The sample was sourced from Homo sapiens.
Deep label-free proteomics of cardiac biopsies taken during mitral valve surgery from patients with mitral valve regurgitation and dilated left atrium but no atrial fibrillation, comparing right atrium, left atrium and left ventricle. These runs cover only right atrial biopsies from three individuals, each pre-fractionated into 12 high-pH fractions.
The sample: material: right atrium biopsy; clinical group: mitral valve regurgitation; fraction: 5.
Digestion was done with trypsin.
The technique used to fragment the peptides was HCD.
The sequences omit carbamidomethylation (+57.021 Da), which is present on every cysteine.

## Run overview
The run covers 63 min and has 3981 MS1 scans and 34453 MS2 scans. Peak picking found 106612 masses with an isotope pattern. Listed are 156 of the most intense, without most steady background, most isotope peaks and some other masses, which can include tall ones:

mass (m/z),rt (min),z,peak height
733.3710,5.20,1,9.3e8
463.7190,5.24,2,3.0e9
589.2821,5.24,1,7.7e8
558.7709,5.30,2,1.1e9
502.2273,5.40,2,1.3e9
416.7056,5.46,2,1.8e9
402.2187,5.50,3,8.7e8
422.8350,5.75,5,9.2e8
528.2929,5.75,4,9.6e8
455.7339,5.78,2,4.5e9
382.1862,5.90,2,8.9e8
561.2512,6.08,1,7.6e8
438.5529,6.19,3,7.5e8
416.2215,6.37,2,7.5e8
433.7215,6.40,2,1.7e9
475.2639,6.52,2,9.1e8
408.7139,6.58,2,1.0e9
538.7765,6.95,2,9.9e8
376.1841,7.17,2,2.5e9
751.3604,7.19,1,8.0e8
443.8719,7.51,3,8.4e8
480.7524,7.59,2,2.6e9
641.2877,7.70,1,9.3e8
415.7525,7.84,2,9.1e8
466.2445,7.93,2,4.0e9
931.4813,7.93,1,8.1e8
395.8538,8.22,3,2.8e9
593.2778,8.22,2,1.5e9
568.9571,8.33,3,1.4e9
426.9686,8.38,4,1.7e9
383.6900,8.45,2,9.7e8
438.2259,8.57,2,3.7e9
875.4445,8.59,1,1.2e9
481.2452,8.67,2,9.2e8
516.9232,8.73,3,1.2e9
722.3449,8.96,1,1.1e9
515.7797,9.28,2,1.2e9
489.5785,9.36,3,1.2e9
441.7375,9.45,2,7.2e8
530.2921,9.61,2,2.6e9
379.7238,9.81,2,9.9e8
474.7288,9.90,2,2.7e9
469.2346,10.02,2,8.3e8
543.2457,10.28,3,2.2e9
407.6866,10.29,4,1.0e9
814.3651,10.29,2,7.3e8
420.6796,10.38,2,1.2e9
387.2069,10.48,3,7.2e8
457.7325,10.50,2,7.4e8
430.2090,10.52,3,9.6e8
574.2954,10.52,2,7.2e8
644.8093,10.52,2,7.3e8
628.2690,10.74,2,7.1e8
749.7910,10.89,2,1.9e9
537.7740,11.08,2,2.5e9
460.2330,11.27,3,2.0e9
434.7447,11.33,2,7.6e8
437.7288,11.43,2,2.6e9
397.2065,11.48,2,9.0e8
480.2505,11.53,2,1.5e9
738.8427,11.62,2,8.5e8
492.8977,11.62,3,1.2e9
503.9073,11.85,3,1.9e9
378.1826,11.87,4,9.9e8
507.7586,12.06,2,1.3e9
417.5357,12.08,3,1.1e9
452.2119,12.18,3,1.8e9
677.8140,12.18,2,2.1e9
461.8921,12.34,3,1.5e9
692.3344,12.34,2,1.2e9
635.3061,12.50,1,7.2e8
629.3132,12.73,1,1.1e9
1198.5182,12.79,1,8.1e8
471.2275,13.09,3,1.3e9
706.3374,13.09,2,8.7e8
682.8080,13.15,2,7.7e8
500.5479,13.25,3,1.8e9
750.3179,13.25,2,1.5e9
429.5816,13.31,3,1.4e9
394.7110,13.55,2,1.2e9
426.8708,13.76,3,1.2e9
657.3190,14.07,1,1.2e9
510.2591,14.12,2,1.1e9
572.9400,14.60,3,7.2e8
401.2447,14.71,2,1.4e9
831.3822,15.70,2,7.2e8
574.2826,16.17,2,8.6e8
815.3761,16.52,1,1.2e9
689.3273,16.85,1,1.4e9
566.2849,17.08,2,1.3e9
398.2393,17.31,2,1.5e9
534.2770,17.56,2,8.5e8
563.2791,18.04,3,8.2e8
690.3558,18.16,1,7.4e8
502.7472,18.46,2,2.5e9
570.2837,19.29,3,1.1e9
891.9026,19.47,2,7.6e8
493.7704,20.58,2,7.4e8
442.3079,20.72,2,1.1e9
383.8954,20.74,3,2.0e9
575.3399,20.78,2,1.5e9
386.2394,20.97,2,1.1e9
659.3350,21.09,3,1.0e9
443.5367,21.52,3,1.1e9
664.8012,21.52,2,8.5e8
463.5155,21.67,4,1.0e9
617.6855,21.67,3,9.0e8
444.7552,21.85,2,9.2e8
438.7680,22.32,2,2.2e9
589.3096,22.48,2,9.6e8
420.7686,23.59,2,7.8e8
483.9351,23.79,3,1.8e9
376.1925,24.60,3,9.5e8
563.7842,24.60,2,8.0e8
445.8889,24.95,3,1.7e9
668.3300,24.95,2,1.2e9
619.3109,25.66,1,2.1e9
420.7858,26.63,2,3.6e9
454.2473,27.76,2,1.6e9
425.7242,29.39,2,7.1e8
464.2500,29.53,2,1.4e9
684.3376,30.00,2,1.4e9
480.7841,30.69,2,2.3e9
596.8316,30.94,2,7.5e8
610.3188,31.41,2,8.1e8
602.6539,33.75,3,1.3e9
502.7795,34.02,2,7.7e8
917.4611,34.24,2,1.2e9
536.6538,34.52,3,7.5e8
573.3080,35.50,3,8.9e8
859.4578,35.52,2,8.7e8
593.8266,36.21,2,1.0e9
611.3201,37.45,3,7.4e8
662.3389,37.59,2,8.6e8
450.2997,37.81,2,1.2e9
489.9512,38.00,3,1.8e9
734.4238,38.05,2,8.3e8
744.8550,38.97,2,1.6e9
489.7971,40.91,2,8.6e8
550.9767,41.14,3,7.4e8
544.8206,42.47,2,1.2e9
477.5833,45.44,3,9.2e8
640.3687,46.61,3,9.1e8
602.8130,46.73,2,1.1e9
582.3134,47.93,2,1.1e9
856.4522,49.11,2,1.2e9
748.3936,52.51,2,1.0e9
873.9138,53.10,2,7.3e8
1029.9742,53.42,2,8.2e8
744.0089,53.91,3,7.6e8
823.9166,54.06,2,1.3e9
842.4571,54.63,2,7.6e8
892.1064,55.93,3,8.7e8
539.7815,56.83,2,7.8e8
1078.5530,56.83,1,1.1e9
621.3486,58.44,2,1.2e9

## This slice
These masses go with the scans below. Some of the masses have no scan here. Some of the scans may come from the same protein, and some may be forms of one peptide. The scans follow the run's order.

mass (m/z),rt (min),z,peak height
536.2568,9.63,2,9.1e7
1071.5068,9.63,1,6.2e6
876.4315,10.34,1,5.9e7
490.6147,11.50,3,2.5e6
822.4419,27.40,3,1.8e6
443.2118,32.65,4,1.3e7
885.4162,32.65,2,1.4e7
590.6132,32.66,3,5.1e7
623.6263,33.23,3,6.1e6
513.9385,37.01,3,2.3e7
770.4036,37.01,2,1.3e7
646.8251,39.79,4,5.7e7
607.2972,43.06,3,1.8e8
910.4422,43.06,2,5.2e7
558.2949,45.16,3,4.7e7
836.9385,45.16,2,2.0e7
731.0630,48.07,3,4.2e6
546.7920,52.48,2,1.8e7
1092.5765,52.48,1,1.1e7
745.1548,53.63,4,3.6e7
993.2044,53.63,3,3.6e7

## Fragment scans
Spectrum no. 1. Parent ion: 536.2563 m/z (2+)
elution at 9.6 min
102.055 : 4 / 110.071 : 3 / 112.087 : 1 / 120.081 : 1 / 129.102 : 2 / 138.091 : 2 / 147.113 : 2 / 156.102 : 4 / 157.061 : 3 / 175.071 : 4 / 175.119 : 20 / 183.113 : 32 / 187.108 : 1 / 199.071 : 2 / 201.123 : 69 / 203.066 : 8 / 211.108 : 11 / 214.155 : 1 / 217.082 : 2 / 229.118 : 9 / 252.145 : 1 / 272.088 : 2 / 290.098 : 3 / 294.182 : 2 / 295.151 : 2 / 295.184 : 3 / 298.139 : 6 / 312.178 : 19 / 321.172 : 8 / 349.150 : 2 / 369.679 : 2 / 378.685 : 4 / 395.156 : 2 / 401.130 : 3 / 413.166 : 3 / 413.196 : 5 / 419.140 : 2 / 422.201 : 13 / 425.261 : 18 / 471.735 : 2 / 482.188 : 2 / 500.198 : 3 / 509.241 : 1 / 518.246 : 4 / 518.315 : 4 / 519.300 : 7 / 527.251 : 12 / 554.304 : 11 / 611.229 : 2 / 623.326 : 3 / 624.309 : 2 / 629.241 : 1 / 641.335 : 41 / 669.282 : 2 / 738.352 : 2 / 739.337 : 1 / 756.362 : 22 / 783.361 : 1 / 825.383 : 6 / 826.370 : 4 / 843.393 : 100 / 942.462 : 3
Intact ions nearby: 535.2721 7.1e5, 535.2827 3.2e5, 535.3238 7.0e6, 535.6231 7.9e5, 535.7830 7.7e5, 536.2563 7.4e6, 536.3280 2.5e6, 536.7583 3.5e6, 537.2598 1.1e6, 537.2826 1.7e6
Rank 1: EVSDSEIHR
How sure: secure
Protein: Myomesin-2 (MYOM2, P54296)
Peaks accounted for: 102.055 a_1; 110.071 imm. H; 112.087 imm. R-NH3; 175.071 internal-SD-CO; 175.119 y_1; 187.108 internal-VS; 199.071 internal-SE-H2O; 201.123 a_2; 203.066 internal-SD; 211.108 b_2-H2O; 217.082 internal-SE; 229.118 b_2; 272.088 internal-SDS-H2O; 290.098 internal-SDS; 295.151 y_2-NH3; 298.139 b_3-H2O; 312.178 y_2; 321.172 y_5^2+; 369.679 y_6-H2O^2+; 378.685 y_6^2+; 413.166 b_4-H2O; 413.196 y_7-H2O^2+; 419.140 internal-SDSE; 422.201 y_7^2+; 425.261 y_3; 471.735 y_8^2+; 500.198 b_5-H2O; 527.251 parent-H2O^2+; 554.304 y_4; 623.326 y_5-H2O; 624.309 y_5-NH3; 629.241 b_6-H2O; 641.335 y_5; 738.352 y_6-H2O; 739.337 y_6-NH3; 756.362 y_6; 825.383 y_7-H2O; 826.370 y_7-NH3; 843.393 y_7; 942.462 y_8

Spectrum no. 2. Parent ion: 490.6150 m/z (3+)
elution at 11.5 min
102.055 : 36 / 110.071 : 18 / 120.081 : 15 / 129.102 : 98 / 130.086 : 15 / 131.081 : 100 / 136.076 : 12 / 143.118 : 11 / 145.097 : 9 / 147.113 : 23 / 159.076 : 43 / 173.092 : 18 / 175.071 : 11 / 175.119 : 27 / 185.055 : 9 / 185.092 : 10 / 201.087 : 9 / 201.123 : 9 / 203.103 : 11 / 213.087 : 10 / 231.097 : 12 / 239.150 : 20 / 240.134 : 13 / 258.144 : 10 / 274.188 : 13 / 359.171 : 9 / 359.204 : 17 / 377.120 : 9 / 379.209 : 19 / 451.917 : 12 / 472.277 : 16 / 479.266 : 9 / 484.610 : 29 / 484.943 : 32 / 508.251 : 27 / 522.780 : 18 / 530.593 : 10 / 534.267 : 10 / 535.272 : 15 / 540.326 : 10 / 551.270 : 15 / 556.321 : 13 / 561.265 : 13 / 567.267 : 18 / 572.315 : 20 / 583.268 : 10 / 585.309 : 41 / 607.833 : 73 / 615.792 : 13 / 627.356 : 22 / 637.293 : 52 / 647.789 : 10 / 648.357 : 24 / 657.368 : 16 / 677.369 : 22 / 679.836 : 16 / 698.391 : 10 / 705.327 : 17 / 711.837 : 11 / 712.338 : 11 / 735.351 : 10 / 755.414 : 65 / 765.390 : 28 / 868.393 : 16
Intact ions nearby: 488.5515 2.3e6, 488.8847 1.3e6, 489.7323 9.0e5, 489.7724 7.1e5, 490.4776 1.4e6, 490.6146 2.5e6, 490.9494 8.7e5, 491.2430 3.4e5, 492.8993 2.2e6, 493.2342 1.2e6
Rank 1: VRAVNSAGISRPSR
How sure: secure
Protein: Myomesin-2 (MYOM2, P54296)
Peaks accounted for: 120.081 b_2-NH3^2+; 175.119 y_1; 239.150 b_2-NH3; 240.134 internal-GIS-H2O; 258.144 internal-GIS; 359.204 y_3; 484.610 parent-H2O^3+; 484.943 parent-NH3^3+; 522.780 y_10^2+; 540.326 b_5; 556.321 b_11^2+; 572.315 y_11^2+; 585.309 y_5-NH3; 607.833 y_12^2+; 627.356 b_6; 648.357 b_13^2+; 677.369 y_13-NH3^2+; 698.391 b_7; 755.414 b_8

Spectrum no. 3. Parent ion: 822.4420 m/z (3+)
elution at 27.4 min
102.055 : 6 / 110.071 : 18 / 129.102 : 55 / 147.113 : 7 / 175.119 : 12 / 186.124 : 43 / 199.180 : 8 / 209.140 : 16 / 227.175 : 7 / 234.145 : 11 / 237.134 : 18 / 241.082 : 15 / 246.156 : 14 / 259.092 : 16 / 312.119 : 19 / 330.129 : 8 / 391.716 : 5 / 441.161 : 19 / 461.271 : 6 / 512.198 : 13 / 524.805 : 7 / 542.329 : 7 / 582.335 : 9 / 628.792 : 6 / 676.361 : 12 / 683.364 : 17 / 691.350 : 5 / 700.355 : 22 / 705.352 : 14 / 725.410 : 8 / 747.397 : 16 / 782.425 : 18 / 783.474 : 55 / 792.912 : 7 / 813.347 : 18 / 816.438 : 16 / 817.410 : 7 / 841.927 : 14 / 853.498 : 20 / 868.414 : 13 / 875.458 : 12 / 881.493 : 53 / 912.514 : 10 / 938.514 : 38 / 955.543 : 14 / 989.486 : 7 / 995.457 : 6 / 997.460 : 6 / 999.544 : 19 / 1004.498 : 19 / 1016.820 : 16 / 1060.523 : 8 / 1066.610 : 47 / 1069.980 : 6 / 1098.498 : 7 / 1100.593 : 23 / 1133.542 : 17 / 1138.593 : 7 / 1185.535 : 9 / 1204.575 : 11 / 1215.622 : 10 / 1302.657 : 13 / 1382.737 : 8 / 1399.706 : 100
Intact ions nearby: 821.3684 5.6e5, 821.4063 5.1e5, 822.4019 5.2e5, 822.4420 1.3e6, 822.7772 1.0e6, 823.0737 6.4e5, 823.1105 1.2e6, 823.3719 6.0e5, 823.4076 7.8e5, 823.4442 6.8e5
Rank 1: VRAVNANGVGKPSDTSEPVLVEAR
How sure: secure
Protein: Myomesin-2 (MYOM2, P54296)
Peaks accounted for: 102.055 imm. E; 175.119 y_1; 186.124 internal-GK; 246.156 y_2; 391.716 b_8^2+; 524.805 b_11-H2O^2+; 582.335 b_12^2+; 683.364 b_14^2+; 691.350 y_13-H2O^2+; 700.355 y_13^2+; 725.410 b_7; 782.425 b_8; 783.474 y_7; 792.912 y_15^2+; 816.438 parent-H2O^3+; 841.927 b_17^2+; 853.498 a_9; 881.493 b_9; 912.514 y_8; 938.514 b_10; 999.544 y_9; 1066.610 b_11; 1100.593 y_10; 1215.622 y_11; 1302.657 y_12; 1399.706 y_13

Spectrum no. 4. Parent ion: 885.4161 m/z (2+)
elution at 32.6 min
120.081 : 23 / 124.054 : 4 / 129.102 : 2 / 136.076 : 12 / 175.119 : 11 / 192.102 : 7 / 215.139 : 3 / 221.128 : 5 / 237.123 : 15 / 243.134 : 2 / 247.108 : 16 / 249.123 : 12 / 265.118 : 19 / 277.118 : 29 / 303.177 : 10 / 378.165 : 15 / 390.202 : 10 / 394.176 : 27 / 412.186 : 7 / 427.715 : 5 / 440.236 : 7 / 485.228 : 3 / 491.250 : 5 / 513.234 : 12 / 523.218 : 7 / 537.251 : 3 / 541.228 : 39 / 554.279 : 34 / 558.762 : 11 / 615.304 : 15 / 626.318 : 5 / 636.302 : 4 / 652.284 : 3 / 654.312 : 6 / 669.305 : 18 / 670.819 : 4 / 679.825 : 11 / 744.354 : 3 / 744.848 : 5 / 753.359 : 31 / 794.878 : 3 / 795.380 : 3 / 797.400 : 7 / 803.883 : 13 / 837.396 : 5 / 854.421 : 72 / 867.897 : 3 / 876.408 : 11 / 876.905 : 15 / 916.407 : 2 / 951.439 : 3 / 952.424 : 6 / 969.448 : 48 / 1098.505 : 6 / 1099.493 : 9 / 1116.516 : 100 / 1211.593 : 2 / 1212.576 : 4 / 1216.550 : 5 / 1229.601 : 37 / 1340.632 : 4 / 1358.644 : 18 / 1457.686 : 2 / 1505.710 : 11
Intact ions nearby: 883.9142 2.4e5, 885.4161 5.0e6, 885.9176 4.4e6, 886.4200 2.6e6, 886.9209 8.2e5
Rank 1: YTFEIFDGKDNHQR
How sure: secure
Protein: Myomesin-2 (MYOM2, P54296)
Peaks accounted for: 120.081 imm. F; 136.076 imm. Y; 175.119 y_1; 215.139 internal-EI-CO; 221.128 internal-TF-CO; 237.123 a_2; 243.134 internal-EI; 247.108 b_2-H2O; 249.123 internal-TF; 265.118 b_2; 277.118 internal-FE; 303.177 y_2; 378.165 internal-TFE; 390.202 internal-FEI; 394.176 b_3-H2O; 412.186 b_3; 427.715 y_7^2+; 440.236 y_3; 485.228 y_8^2+; 491.250 internal-TFEI; 513.234 a_4; 523.218 b_4-H2O; 537.251 y_4-NH3; 541.228 b_4; 554.279 y_4; 558.762 y_9^2+; 615.304 y_10^2+; 626.318 a_5; 636.302 b_5-H2O; 652.284 y_5-NH3; 654.312 b_5; 669.305 y_5; 670.819 y_11-H2O^2+; 679.825 y_11^2+; 744.354 y_12-H2O^2+; 744.848 y_12-NH3^2+; 753.359 y_12^2+; 794.878 y_13-H2O^2+; 795.380 y_13-H2O^2+ iso1; 797.400 y_6; 803.883 y_13^2+; 837.396 y_7-NH3; 854.421 y_7; 876.408 parent-H2O^2+; 876.905 parent-NH3^2+; 916.407 b_7; 951.439 y_8-H2O; 952.424 y_8-NH3; 969.448 y_8; 1098.505 y_9-H2O; 1099.493 y_9-NH3; 1116.516 y_9; 1211.593 y_10-H2O; 1212.576 y_10-NH3; 1216.550 b_10; 1229.601 y_10; 1340.632 y_11-H2O; 1358.644 y_11; 1505.710 y_12

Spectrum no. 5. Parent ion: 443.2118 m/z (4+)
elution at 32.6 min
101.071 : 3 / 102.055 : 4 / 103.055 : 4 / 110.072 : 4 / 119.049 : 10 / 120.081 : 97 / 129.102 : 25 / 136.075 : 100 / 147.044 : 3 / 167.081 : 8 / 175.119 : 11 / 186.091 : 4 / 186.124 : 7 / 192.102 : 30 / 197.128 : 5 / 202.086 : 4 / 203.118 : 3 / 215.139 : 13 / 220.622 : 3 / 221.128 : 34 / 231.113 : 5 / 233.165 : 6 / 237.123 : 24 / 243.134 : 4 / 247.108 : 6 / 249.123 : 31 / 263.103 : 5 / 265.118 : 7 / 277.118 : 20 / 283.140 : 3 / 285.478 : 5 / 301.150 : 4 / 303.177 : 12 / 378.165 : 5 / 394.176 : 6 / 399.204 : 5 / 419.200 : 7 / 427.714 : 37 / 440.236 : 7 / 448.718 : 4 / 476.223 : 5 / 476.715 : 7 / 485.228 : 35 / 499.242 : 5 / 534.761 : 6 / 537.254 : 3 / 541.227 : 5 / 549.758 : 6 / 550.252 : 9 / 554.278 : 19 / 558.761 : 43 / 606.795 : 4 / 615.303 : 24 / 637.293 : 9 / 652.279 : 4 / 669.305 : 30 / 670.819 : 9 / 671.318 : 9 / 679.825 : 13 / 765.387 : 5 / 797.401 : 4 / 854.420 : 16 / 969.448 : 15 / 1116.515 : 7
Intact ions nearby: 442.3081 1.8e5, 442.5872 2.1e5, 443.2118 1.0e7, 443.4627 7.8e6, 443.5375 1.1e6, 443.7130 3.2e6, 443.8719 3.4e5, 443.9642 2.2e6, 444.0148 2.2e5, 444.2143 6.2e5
The same neutral mass as scan 4, at another charge and at about the same time. Recurring here: scan 4's y_7, y_7^2+, y_8, y_8^2+, y_9, y_9^2+, y_10^2+ and y_11^2+.
Rank 1: YTFEIFDGKDNHQR
How sure: secure
Protein: Myomesin-2 (MYOM2, P54296)
Peaks accounted for: 101.071 imm. Q; 102.055 imm. E; 110.072 imm. H; 120.081 imm. F; 136.075 imm. Y; 175.119 y_1; 186.124 internal-GK; 215.139 internal-EI-CO; 220.622 y_3^2+; 221.128 internal-TF-CO; 231.113 internal-TF-H2O; 237.123 a_2; 243.134 internal-EI; 247.108 b_2-H2O; 249.123 internal-TF; 263.103 internal-FD; 265.118 b_2; 277.118 internal-FE; 285.478 y_7^3+; 301.150 internal-DGK; 303.177 y_2; 378.165 internal-TFE; 394.176 b_3-H2O; 399.204 y_6^2+; 419.200 y_7-NH3^2+; 427.714 y_7^2+; 440.236 y_3; 476.223 y_8-H2O^2+; 476.715 y_8-NH3^2+; 485.228 y_8^2+; 537.254 y_4-NH3; 541.227 b_4; 549.758 y_9-H2O^2+; 550.252 y_9-NH3^2+; 554.278 y_4; 558.761 y_9^2+; 606.795 y_10-NH3^2+; 615.303 y_10^2+; 652.279 y_5-NH3; 669.305 y_5; 670.819 y_11-H2O^2+; 671.318 y_11-NH3^2+; 679.825 y_11^2+; 797.401 y_6; 854.420 y_7; 969.448 y_8; 1116.515 y_9

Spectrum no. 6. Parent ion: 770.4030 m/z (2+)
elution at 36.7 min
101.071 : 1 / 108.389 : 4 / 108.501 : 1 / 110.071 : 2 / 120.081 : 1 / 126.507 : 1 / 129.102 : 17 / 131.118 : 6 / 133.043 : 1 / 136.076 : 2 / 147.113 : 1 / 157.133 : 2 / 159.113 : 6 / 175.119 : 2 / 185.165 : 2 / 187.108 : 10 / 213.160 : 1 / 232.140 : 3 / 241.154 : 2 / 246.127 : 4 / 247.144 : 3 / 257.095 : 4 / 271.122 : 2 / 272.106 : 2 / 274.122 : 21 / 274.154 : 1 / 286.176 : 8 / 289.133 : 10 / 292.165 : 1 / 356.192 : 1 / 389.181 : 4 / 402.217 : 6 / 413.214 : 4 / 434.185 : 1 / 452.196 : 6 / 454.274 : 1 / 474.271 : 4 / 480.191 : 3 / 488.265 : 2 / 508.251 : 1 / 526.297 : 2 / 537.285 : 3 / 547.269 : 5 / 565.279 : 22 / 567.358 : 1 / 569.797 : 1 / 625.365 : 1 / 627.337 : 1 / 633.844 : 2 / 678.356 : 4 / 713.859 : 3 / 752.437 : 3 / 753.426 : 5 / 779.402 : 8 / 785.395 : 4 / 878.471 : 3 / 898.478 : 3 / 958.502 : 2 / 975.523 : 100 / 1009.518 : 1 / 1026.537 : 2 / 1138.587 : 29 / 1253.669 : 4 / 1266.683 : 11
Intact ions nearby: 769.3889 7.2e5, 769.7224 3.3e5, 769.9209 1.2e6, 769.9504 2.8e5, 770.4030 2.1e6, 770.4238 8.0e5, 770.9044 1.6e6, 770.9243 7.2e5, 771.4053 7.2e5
Rank 1: ICKYPVTGLFEGR
How sure: secure
Protein: Myomesin-2 (MYOM2, P54296)
Peaks accounted for: 120.081 imm. F; 133.043 imm. C(cam); 136.076 imm. Y; 175.119 y_1; 232.140 y_2; 246.127 a_2; 274.122 b_2; 289.133 internal-CK; 292.165 internal-KY; 402.217 b_3; 452.196 internal-CKY; 488.265 y_9^2+; 508.251 y_4; 537.285 a_4; 547.269 b_4-H2O; 565.279 b_4; 569.797 y_10^2+; 633.844 y_11^2+; 678.356 y_6; 713.859 y_12^2+; 779.402 y_7; 878.471 y_8; 958.502 y_9-NH3; 975.523 y_9; 1138.587 y_10; 1266.683 y_11

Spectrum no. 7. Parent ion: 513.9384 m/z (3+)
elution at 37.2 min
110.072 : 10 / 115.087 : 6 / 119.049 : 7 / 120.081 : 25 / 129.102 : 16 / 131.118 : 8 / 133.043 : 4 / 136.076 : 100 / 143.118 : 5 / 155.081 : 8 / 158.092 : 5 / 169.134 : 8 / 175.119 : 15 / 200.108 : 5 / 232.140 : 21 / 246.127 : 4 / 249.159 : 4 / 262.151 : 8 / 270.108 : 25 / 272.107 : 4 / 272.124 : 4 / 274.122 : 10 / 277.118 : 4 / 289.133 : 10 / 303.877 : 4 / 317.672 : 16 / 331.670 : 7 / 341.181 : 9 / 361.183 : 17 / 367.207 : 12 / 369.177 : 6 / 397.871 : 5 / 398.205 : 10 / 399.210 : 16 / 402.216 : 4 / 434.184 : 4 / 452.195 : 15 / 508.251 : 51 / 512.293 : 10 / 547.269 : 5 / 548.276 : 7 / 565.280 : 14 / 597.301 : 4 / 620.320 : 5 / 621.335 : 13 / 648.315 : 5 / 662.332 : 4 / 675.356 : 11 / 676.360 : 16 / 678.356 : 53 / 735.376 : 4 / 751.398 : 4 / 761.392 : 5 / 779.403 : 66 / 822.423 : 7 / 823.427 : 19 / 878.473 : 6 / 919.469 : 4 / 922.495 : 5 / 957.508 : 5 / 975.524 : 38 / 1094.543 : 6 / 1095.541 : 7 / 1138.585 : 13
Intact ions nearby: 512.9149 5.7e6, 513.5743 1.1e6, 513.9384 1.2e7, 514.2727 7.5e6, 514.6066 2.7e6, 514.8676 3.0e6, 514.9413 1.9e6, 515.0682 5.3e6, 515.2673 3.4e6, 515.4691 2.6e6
Same neutral mass as scan 6, in a different charge state. Recurring here: scan 6's y_1, y_2, y_4, y_6, y_7, y_8, y_9 and y_10.
Rank 1: ICKYPVTGLFEGR
How sure: secure
Protein: Myomesin-2 (MYOM2, P54296)
Peaks accounted for: 120.081 imm. F; 133.043 imm. C(cam); 136.076 imm. Y; 158.092 y_1-NH3; 175.119 y_1; 232.140 y_2; 246.127 a_2; 274.122 b_2; 277.118 internal-FE; 289.133 internal-CK; 331.670 b_5^2+; 361.183 y_3; 402.216 b_3; 452.195 internal-CKY; 508.251 y_4; 547.269 b_4-H2O; 565.280 b_4; 621.335 y_5; 662.332 b_5; 678.356 y_6; 779.403 y_7; 878.473 y_8; 919.469 b_8; 957.508 y_9-H2O; 975.524 y_9; 1138.585 y_10

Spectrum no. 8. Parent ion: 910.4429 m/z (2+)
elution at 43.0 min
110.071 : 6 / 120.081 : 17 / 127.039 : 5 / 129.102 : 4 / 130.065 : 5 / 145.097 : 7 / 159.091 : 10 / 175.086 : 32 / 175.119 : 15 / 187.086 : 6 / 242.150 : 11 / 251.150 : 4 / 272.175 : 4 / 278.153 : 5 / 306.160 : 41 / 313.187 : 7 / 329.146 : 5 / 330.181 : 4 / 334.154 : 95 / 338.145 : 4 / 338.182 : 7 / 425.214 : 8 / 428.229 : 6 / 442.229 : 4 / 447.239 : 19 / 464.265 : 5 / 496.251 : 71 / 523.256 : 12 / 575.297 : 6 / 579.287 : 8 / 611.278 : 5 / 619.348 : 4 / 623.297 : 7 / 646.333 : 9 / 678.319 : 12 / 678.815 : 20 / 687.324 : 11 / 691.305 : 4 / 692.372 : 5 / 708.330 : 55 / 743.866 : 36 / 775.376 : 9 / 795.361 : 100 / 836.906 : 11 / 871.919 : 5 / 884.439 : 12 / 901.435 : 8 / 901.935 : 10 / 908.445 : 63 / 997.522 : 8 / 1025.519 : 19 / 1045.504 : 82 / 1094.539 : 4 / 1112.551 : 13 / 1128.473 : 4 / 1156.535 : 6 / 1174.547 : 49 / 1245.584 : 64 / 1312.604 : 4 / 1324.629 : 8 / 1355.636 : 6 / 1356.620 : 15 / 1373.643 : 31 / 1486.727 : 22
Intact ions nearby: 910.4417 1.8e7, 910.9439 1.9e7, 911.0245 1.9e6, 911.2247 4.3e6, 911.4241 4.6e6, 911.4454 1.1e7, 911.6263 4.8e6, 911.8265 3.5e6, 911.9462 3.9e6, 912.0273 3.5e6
Rank 1: FWLQAEHLSPDASYR
How sure: secure
Protein: Myomesin-2 (MYOM2, P54296)
Peaks accounted for: 110.071 imm. H; 120.081 imm. F; 159.091 imm. W; 175.119 y_1; 242.150 internal-LQ; 251.150 internal-HL; 306.160 a_2; 313.187 internal-LQA; 329.146 internal-QAE; 334.154 b_2; 338.145 internal-AEH; 338.182 y_2; 425.214 y_3; 428.229 internal-WLQ; 442.229 internal-LQAE; 447.239 b_3; 496.251 y_4; 523.256 y_9^2+; 575.297 b_4; 611.278 y_5; 623.297 y_11^2+; 646.333 b_5; 678.319 y_12-H2O^2+; 678.815 y_12-NH3^2+; 687.324 y_12^2+; 691.305 y_6-NH3; 708.330 y_6; 743.866 y_13^2+; 775.376 b_6; 795.361 y_7; 836.906 y_14^2+; 901.435 parent-H2O^2+; 901.935 parent-NH3^2+; 908.445 y_8; 997.522 a_8; 1025.519 b_8; 1045.504 y_9; 1094.539 b_9-H2O; 1112.551 b_9; 1156.535 y_10-H2O; 1174.547 y_10; 1245.584 y_11; 1324.629 b_11; 1355.636 y_12-H2O; 1356.620 y_12-NH3; 1373.643 y_12; 1486.727 y_13

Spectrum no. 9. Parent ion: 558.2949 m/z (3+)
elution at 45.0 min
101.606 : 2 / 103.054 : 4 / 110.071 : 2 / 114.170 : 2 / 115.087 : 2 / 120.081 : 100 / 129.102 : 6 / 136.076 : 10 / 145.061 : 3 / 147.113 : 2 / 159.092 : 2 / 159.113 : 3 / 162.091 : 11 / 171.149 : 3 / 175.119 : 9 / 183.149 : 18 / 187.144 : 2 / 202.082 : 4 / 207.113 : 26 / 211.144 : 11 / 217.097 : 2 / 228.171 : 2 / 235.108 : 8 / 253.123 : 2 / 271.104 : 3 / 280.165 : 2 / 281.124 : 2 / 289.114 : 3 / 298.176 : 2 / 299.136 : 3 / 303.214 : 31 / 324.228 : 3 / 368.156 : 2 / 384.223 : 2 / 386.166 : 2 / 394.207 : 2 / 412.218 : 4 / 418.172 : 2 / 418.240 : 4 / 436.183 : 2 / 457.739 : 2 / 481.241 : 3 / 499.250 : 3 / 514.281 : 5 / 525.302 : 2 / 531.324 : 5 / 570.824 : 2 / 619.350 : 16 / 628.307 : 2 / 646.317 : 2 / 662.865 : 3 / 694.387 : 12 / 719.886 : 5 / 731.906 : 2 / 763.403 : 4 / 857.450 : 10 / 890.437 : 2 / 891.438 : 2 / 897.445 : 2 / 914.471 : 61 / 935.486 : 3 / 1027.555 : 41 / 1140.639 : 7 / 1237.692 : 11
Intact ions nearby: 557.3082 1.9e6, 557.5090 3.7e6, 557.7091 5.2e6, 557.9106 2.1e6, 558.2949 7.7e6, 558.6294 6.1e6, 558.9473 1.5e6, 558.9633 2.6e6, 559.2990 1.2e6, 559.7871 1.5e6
Rank 1: FSGGSPILGYYLDKR
How sure: secure
Protein: Myomesin-2 (MYOM2, P54296)
Peaks accounted for: 120.081 imm. F; 136.076 imm. Y; 145.061 internal-SG; 175.119 y_1; 183.149 internal-PI-CO; 202.082 internal-SGG; 207.113 a_2; 211.144 internal-PI; 217.097 b_2-H2O; 235.108 b_2; 280.165 internal-SPI-H2O; 289.114 internal-SGGS; 298.176 internal-SPI; 299.136 internal-GGSP; 303.214 y_2; 324.228 internal-PIL; 418.172 b_5-H2O; 418.240 y_3; 436.183 b_5; 457.739 y_7^2+; 514.281 y_8^2+; 531.324 y_4; 570.824 y_9^2+; 619.350 y_10^2+; 628.307 b_7-H2O; 646.317 b_7; 662.865 y_11^2+; 694.387 y_5; 719.886 y_13^2+; 763.403 y_14^2+; 857.450 y_6; 897.445 y_7-NH3; 914.471 y_7; 1027.555 y_8; 1140.639 y_9; 1237.692 y_10

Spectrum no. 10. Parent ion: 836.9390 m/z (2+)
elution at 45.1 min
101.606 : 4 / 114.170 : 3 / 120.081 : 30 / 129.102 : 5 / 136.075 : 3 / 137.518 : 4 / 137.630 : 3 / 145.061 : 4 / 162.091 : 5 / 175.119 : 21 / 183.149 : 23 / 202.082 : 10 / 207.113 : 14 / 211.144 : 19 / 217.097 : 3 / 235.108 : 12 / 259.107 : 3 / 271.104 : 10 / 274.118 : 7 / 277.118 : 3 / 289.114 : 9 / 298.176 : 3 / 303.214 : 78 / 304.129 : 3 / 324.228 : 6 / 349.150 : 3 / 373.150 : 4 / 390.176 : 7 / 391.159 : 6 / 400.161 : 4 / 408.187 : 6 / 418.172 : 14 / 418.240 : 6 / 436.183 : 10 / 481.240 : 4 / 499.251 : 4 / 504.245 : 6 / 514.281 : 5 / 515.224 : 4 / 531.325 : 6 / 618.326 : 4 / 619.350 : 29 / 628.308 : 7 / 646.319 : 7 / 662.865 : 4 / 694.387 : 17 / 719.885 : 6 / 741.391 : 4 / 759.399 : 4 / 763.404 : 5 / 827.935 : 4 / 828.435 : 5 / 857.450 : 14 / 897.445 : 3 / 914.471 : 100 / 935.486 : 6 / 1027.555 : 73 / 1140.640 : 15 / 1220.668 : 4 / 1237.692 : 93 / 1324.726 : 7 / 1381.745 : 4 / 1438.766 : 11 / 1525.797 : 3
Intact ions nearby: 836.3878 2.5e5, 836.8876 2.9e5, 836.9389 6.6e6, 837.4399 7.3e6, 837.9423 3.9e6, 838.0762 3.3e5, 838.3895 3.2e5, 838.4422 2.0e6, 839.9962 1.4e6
The same neutral mass as scan 9, in a different charge state and at about the same time. The peaks in common include that scan's y_8, y_8^2+, y_9, y_10, y_10^2+, y_11^2+, y_13^2+ and y_14^2+.
Rank 1: FSGGSPILGYYLDKR
How sure: secure
Protein: Myomesin-2 (MYOM2, P54296)
Peaks accounted for: 120.081 imm. F; 136.075 imm. Y; 145.061 internal-SG; 175.119 y_1; 183.149 internal-PI-CO; 202.082 internal-SGG; 207.113 a_2; 211.144 internal-PI; 217.097 b_2-H2O; 235.108 b_2; 274.118 b_3-H2O; 289.114 internal-SGGS; 298.176 internal-SPI; 303.214 y_2; 324.228 internal-PIL; 349.150 b_4; 408.187 a_5; 418.172 b_5-H2O; 418.240 y_3; 436.183 b_5; 514.281 y_8^2+; 515.224 b_6-H2O; 531.325 y_4; 618.326 a_7; 619.350 y_10^2+; 628.308 b_7-H2O; 646.319 b_7; 662.865 y_11^2+; 694.387 y_5; 719.885 y_13^2+; 741.391 b_8-H2O; 759.399 b_8; 763.404 y_14^2+; 827.935 parent-H2O^2+; 828.435 parent-H2O^2+ iso1; 857.450 y_6; 897.445 y_7-NH3; 914.471 y_7; 1027.555 y_8; 1140.640 y_9; 1220.668 y_10-NH3; 1237.692 y_10; 1324.726 y_11; 1381.745 y_12; 1438.766 y_13; 1525.797 y_14

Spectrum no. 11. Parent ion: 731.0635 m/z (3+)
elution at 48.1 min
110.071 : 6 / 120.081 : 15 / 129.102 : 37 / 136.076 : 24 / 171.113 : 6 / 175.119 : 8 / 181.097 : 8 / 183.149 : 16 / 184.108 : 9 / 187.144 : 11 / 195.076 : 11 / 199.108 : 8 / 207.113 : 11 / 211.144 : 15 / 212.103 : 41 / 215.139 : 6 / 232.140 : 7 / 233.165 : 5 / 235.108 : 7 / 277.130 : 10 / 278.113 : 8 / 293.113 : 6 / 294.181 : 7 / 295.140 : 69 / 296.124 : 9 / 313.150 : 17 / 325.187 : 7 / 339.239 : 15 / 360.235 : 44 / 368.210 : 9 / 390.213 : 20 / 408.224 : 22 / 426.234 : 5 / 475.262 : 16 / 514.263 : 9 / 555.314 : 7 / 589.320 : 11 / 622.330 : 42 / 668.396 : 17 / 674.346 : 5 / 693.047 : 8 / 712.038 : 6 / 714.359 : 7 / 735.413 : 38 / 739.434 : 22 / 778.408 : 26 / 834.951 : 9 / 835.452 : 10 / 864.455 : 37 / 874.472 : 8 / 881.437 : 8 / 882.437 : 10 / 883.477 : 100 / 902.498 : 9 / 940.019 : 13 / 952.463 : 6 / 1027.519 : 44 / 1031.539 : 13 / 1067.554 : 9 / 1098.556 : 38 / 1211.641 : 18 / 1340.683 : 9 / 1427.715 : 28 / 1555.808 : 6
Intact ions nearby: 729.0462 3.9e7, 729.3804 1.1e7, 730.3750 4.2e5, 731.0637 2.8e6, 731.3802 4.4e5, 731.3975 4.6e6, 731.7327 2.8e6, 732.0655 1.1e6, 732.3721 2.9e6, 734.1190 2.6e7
Rank 1: NPTIPLKSELAYEIFDKGR
How sure: secure
Protein: Myomesin-2 (MYOM2, P54296)
Peaks accounted for: 120.081 imm. F; 136.076 imm. Y; 171.113 internal-PT-CO; 175.119 y_1; 181.097 internal-PT-H2O; 183.149 internal-IP-CO; 184.108 a_2; 187.144 internal-TI-CO; 195.076 b_2-NH3; 199.108 internal-PT; 207.113 internal-AY-CO; 211.144 internal-IP; 212.103 b_2; 215.139 internal-TI; 232.140 y_2; 235.108 internal-AY; 293.113 internal-YE; 295.140 b_3-H2O; 296.124 b_3-NH3; 313.150 b_3; 339.239 internal-PLK; 360.235 y_3; 368.210 y_6^2+; 408.224 b_4-H2O; 426.234 b_4; 475.262 y_4; 514.263 y_8^2+; 555.314 internal-PLKSE; 622.330 y_5; 668.396 internal-PLKSEL; 693.047 y_18^3+; 714.359 y_12^2+; 735.413 y_6; 778.408 y_13^2+; 834.951 y_14^2+; 835.452 y_14^2+ iso1; 864.455 y_7; 874.472 y_15-H2O^2+; 883.477 y_15^2+; 940.019 y_16^2+; 1027.519 y_8; 1098.556 y_9; 1211.641 y_10; 1340.683 y_11; 1427.715 y_12; 1555.808 y_13

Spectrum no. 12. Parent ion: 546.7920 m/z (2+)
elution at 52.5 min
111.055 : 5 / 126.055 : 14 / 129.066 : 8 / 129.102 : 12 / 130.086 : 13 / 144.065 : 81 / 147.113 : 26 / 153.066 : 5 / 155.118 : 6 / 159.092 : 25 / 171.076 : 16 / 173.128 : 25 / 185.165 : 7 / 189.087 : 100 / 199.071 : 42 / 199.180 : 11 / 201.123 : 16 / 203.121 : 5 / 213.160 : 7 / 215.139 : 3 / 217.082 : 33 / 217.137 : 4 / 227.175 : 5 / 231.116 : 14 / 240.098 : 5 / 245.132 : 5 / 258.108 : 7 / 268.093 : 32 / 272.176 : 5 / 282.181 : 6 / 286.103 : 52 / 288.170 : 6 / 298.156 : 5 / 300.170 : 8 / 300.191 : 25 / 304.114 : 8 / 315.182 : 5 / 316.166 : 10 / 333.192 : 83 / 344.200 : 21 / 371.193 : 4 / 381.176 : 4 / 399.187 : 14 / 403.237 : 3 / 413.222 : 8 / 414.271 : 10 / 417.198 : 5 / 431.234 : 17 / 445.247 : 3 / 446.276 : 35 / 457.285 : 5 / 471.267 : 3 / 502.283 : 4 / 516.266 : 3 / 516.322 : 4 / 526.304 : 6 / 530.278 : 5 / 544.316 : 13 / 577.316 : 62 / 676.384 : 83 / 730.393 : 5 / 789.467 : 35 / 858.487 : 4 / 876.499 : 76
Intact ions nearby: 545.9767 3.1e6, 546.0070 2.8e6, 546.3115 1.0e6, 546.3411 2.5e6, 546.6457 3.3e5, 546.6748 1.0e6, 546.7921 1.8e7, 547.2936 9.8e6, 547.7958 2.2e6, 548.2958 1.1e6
Rank 1: DTSLVMLWK
How sure: secure
Protein: Myomesin-2 (MYOM2, P54296)
Peaks accounted for: 129.102 y_1-H2O; 130.086 y_1-NH3; 147.113 y_1; 159.092 imm. W; 173.128 internal-SL-CO; 185.165 internal-LV-CO; 189.087 a_2; 199.071 b_2-H2O; 201.123 internal-SL; 203.121 internal-VM-CO; 213.160 internal-LV; 217.082 b_2; 217.137 internal-ML-CO; 231.116 internal-VM; 245.132 internal-ML; 272.176 internal-LW-CO; 282.181 internal-SLV-H2O; 286.103 b_3-H2O; 300.170 internal-LW; 300.191 internal-SLV; 304.114 b_3; 315.182 y_2-H2O; 316.166 y_2-NH3; 333.192 y_2; 344.200 internal-LVM; 399.187 b_4-H2O; 417.198 b_4; 431.234 internal-SLVM; 446.276 y_3; 457.285 internal-LVML; 516.266 b_5; 530.278 internal-VMLW; 577.316 y_4; 676.384 y_5; 789.467 y_6; 858.487 y_7-H2O; 876.499 y_7

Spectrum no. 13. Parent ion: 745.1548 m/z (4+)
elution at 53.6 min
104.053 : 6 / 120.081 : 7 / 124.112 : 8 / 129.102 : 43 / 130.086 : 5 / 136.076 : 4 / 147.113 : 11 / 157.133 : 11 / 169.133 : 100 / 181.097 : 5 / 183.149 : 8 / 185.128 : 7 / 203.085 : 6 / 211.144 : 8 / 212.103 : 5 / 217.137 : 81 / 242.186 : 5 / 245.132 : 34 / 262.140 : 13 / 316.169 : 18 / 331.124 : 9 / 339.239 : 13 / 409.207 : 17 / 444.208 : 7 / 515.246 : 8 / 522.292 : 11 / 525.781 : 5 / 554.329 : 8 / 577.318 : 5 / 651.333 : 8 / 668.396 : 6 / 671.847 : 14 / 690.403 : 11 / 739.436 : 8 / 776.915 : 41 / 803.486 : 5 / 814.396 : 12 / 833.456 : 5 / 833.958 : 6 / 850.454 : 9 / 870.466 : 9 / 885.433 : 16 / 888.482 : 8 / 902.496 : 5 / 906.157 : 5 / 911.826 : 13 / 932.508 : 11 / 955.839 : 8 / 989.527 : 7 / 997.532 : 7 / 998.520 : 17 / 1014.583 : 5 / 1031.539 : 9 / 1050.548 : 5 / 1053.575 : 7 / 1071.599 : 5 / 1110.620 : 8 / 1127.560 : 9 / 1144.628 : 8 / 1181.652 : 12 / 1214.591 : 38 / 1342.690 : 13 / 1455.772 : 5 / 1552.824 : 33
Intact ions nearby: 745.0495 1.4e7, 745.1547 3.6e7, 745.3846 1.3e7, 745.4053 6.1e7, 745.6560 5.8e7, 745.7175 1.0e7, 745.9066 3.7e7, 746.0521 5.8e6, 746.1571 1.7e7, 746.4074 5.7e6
Rank 1: LMALSNEIKNPTIPLKSELAYEIFDK
How sure: secure
Protein: Myomesin-2 (MYOM2, P54296)
Peaks accounted for: 104.053 imm. M; 120.081 imm. F; 129.102 y_1-H2O; 130.086 y_1-NH3; 136.076 imm. Y; 147.113 y_1; 157.133 internal-AL-CO; 183.149 internal-IP-CO; 185.128 internal-AL; 203.085 internal-MA; 211.144 internal-IP; 212.103 internal-NP; 217.137 a_2; 245.132 b_2; 262.140 y_2; 316.169 b_3; 331.124 internal-SNE; 339.239 internal-PLK; 409.207 y_3; 444.208 internal-LSNE; 522.292 y_4; 651.333 y_5; 668.396 internal-PLKSEL; 671.847 y_11^2+; 776.915 y_13^2+; 814.396 y_6; 833.456 y_14^2+; 833.958 y_14^2+ iso1; 850.454 y_22^3+; 885.433 y_7; 906.157 b_24^3+; 911.826 y_24^3+; 932.508 y_16^2+; 989.527 y_17^2+; 998.520 y_8; 1053.575 y_18^2+; 1127.560 y_9; 1214.591 y_10; 1342.690 y_11; 1455.772 y_12; 1552.824 y_13
Probable co-eluting peptide: KIWCFGPDGTGPNILTDITK, 3+, precursor 745.05. Ions: 242.186 b_2; 577.318 y_5; 690.403 y_6; 803.486 y_7; 1014.583 y_9; 1071.599 y_10

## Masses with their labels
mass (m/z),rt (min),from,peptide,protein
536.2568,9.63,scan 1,EVSDSEIHR,MYOM2
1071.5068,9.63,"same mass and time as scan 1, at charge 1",EVSDSEIHR,MYOM2
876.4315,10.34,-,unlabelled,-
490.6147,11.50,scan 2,VRAVNSAGISRPSR,MYOM2
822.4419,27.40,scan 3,VRAVNANGVGKPSDTSEPVLVEAR,MYOM2
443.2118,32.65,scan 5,YTFEIFDGKDNHQR,MYOM2
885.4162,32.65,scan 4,YTFEIFDGKDNHQR,MYOM2
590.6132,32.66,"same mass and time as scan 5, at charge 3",YTFEIFDGKDNHQR,MYOM2
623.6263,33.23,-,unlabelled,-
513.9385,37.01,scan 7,ICKYPVTGLFEGR,MYOM2
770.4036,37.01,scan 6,ICKYPVTGLFEGR,MYOM2
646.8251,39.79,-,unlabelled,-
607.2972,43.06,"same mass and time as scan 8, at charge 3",FWLQAEHLSPDASYR,MYOM2
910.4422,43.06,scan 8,FWLQAEHLSPDASYR,MYOM2
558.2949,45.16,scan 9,FSGGSPILGYYLDKR,MYOM2
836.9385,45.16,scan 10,FSGGSPILGYYLDKR,MYOM2
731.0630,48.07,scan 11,NPTIPLKSELAYEIFDKGR,MYOM2
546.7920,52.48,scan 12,DTSLVMLWK,MYOM2
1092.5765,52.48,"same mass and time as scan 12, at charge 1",DTSLVMLWK,MYOM2
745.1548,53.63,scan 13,LMALSNEIKNPTIPLKSELAYEIFDK,MYOM2
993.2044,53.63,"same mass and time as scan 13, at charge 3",LMALSNEIKNPTIPLKSELAYEIFDK,MYOM2

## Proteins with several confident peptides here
- Scans 1, 2, 3, 4, 5, 6, 7, 8, 9, 10, 11, 12 and 13: 10 peptides of Myomesin-2 (MYOM2, P54296). These scans cover residues 439-451, 457-470, 736-750, 826-834, 887-910, 1004-1031, 1034-1048, 1055-1063 and 1301-1314 of its 1465 residues.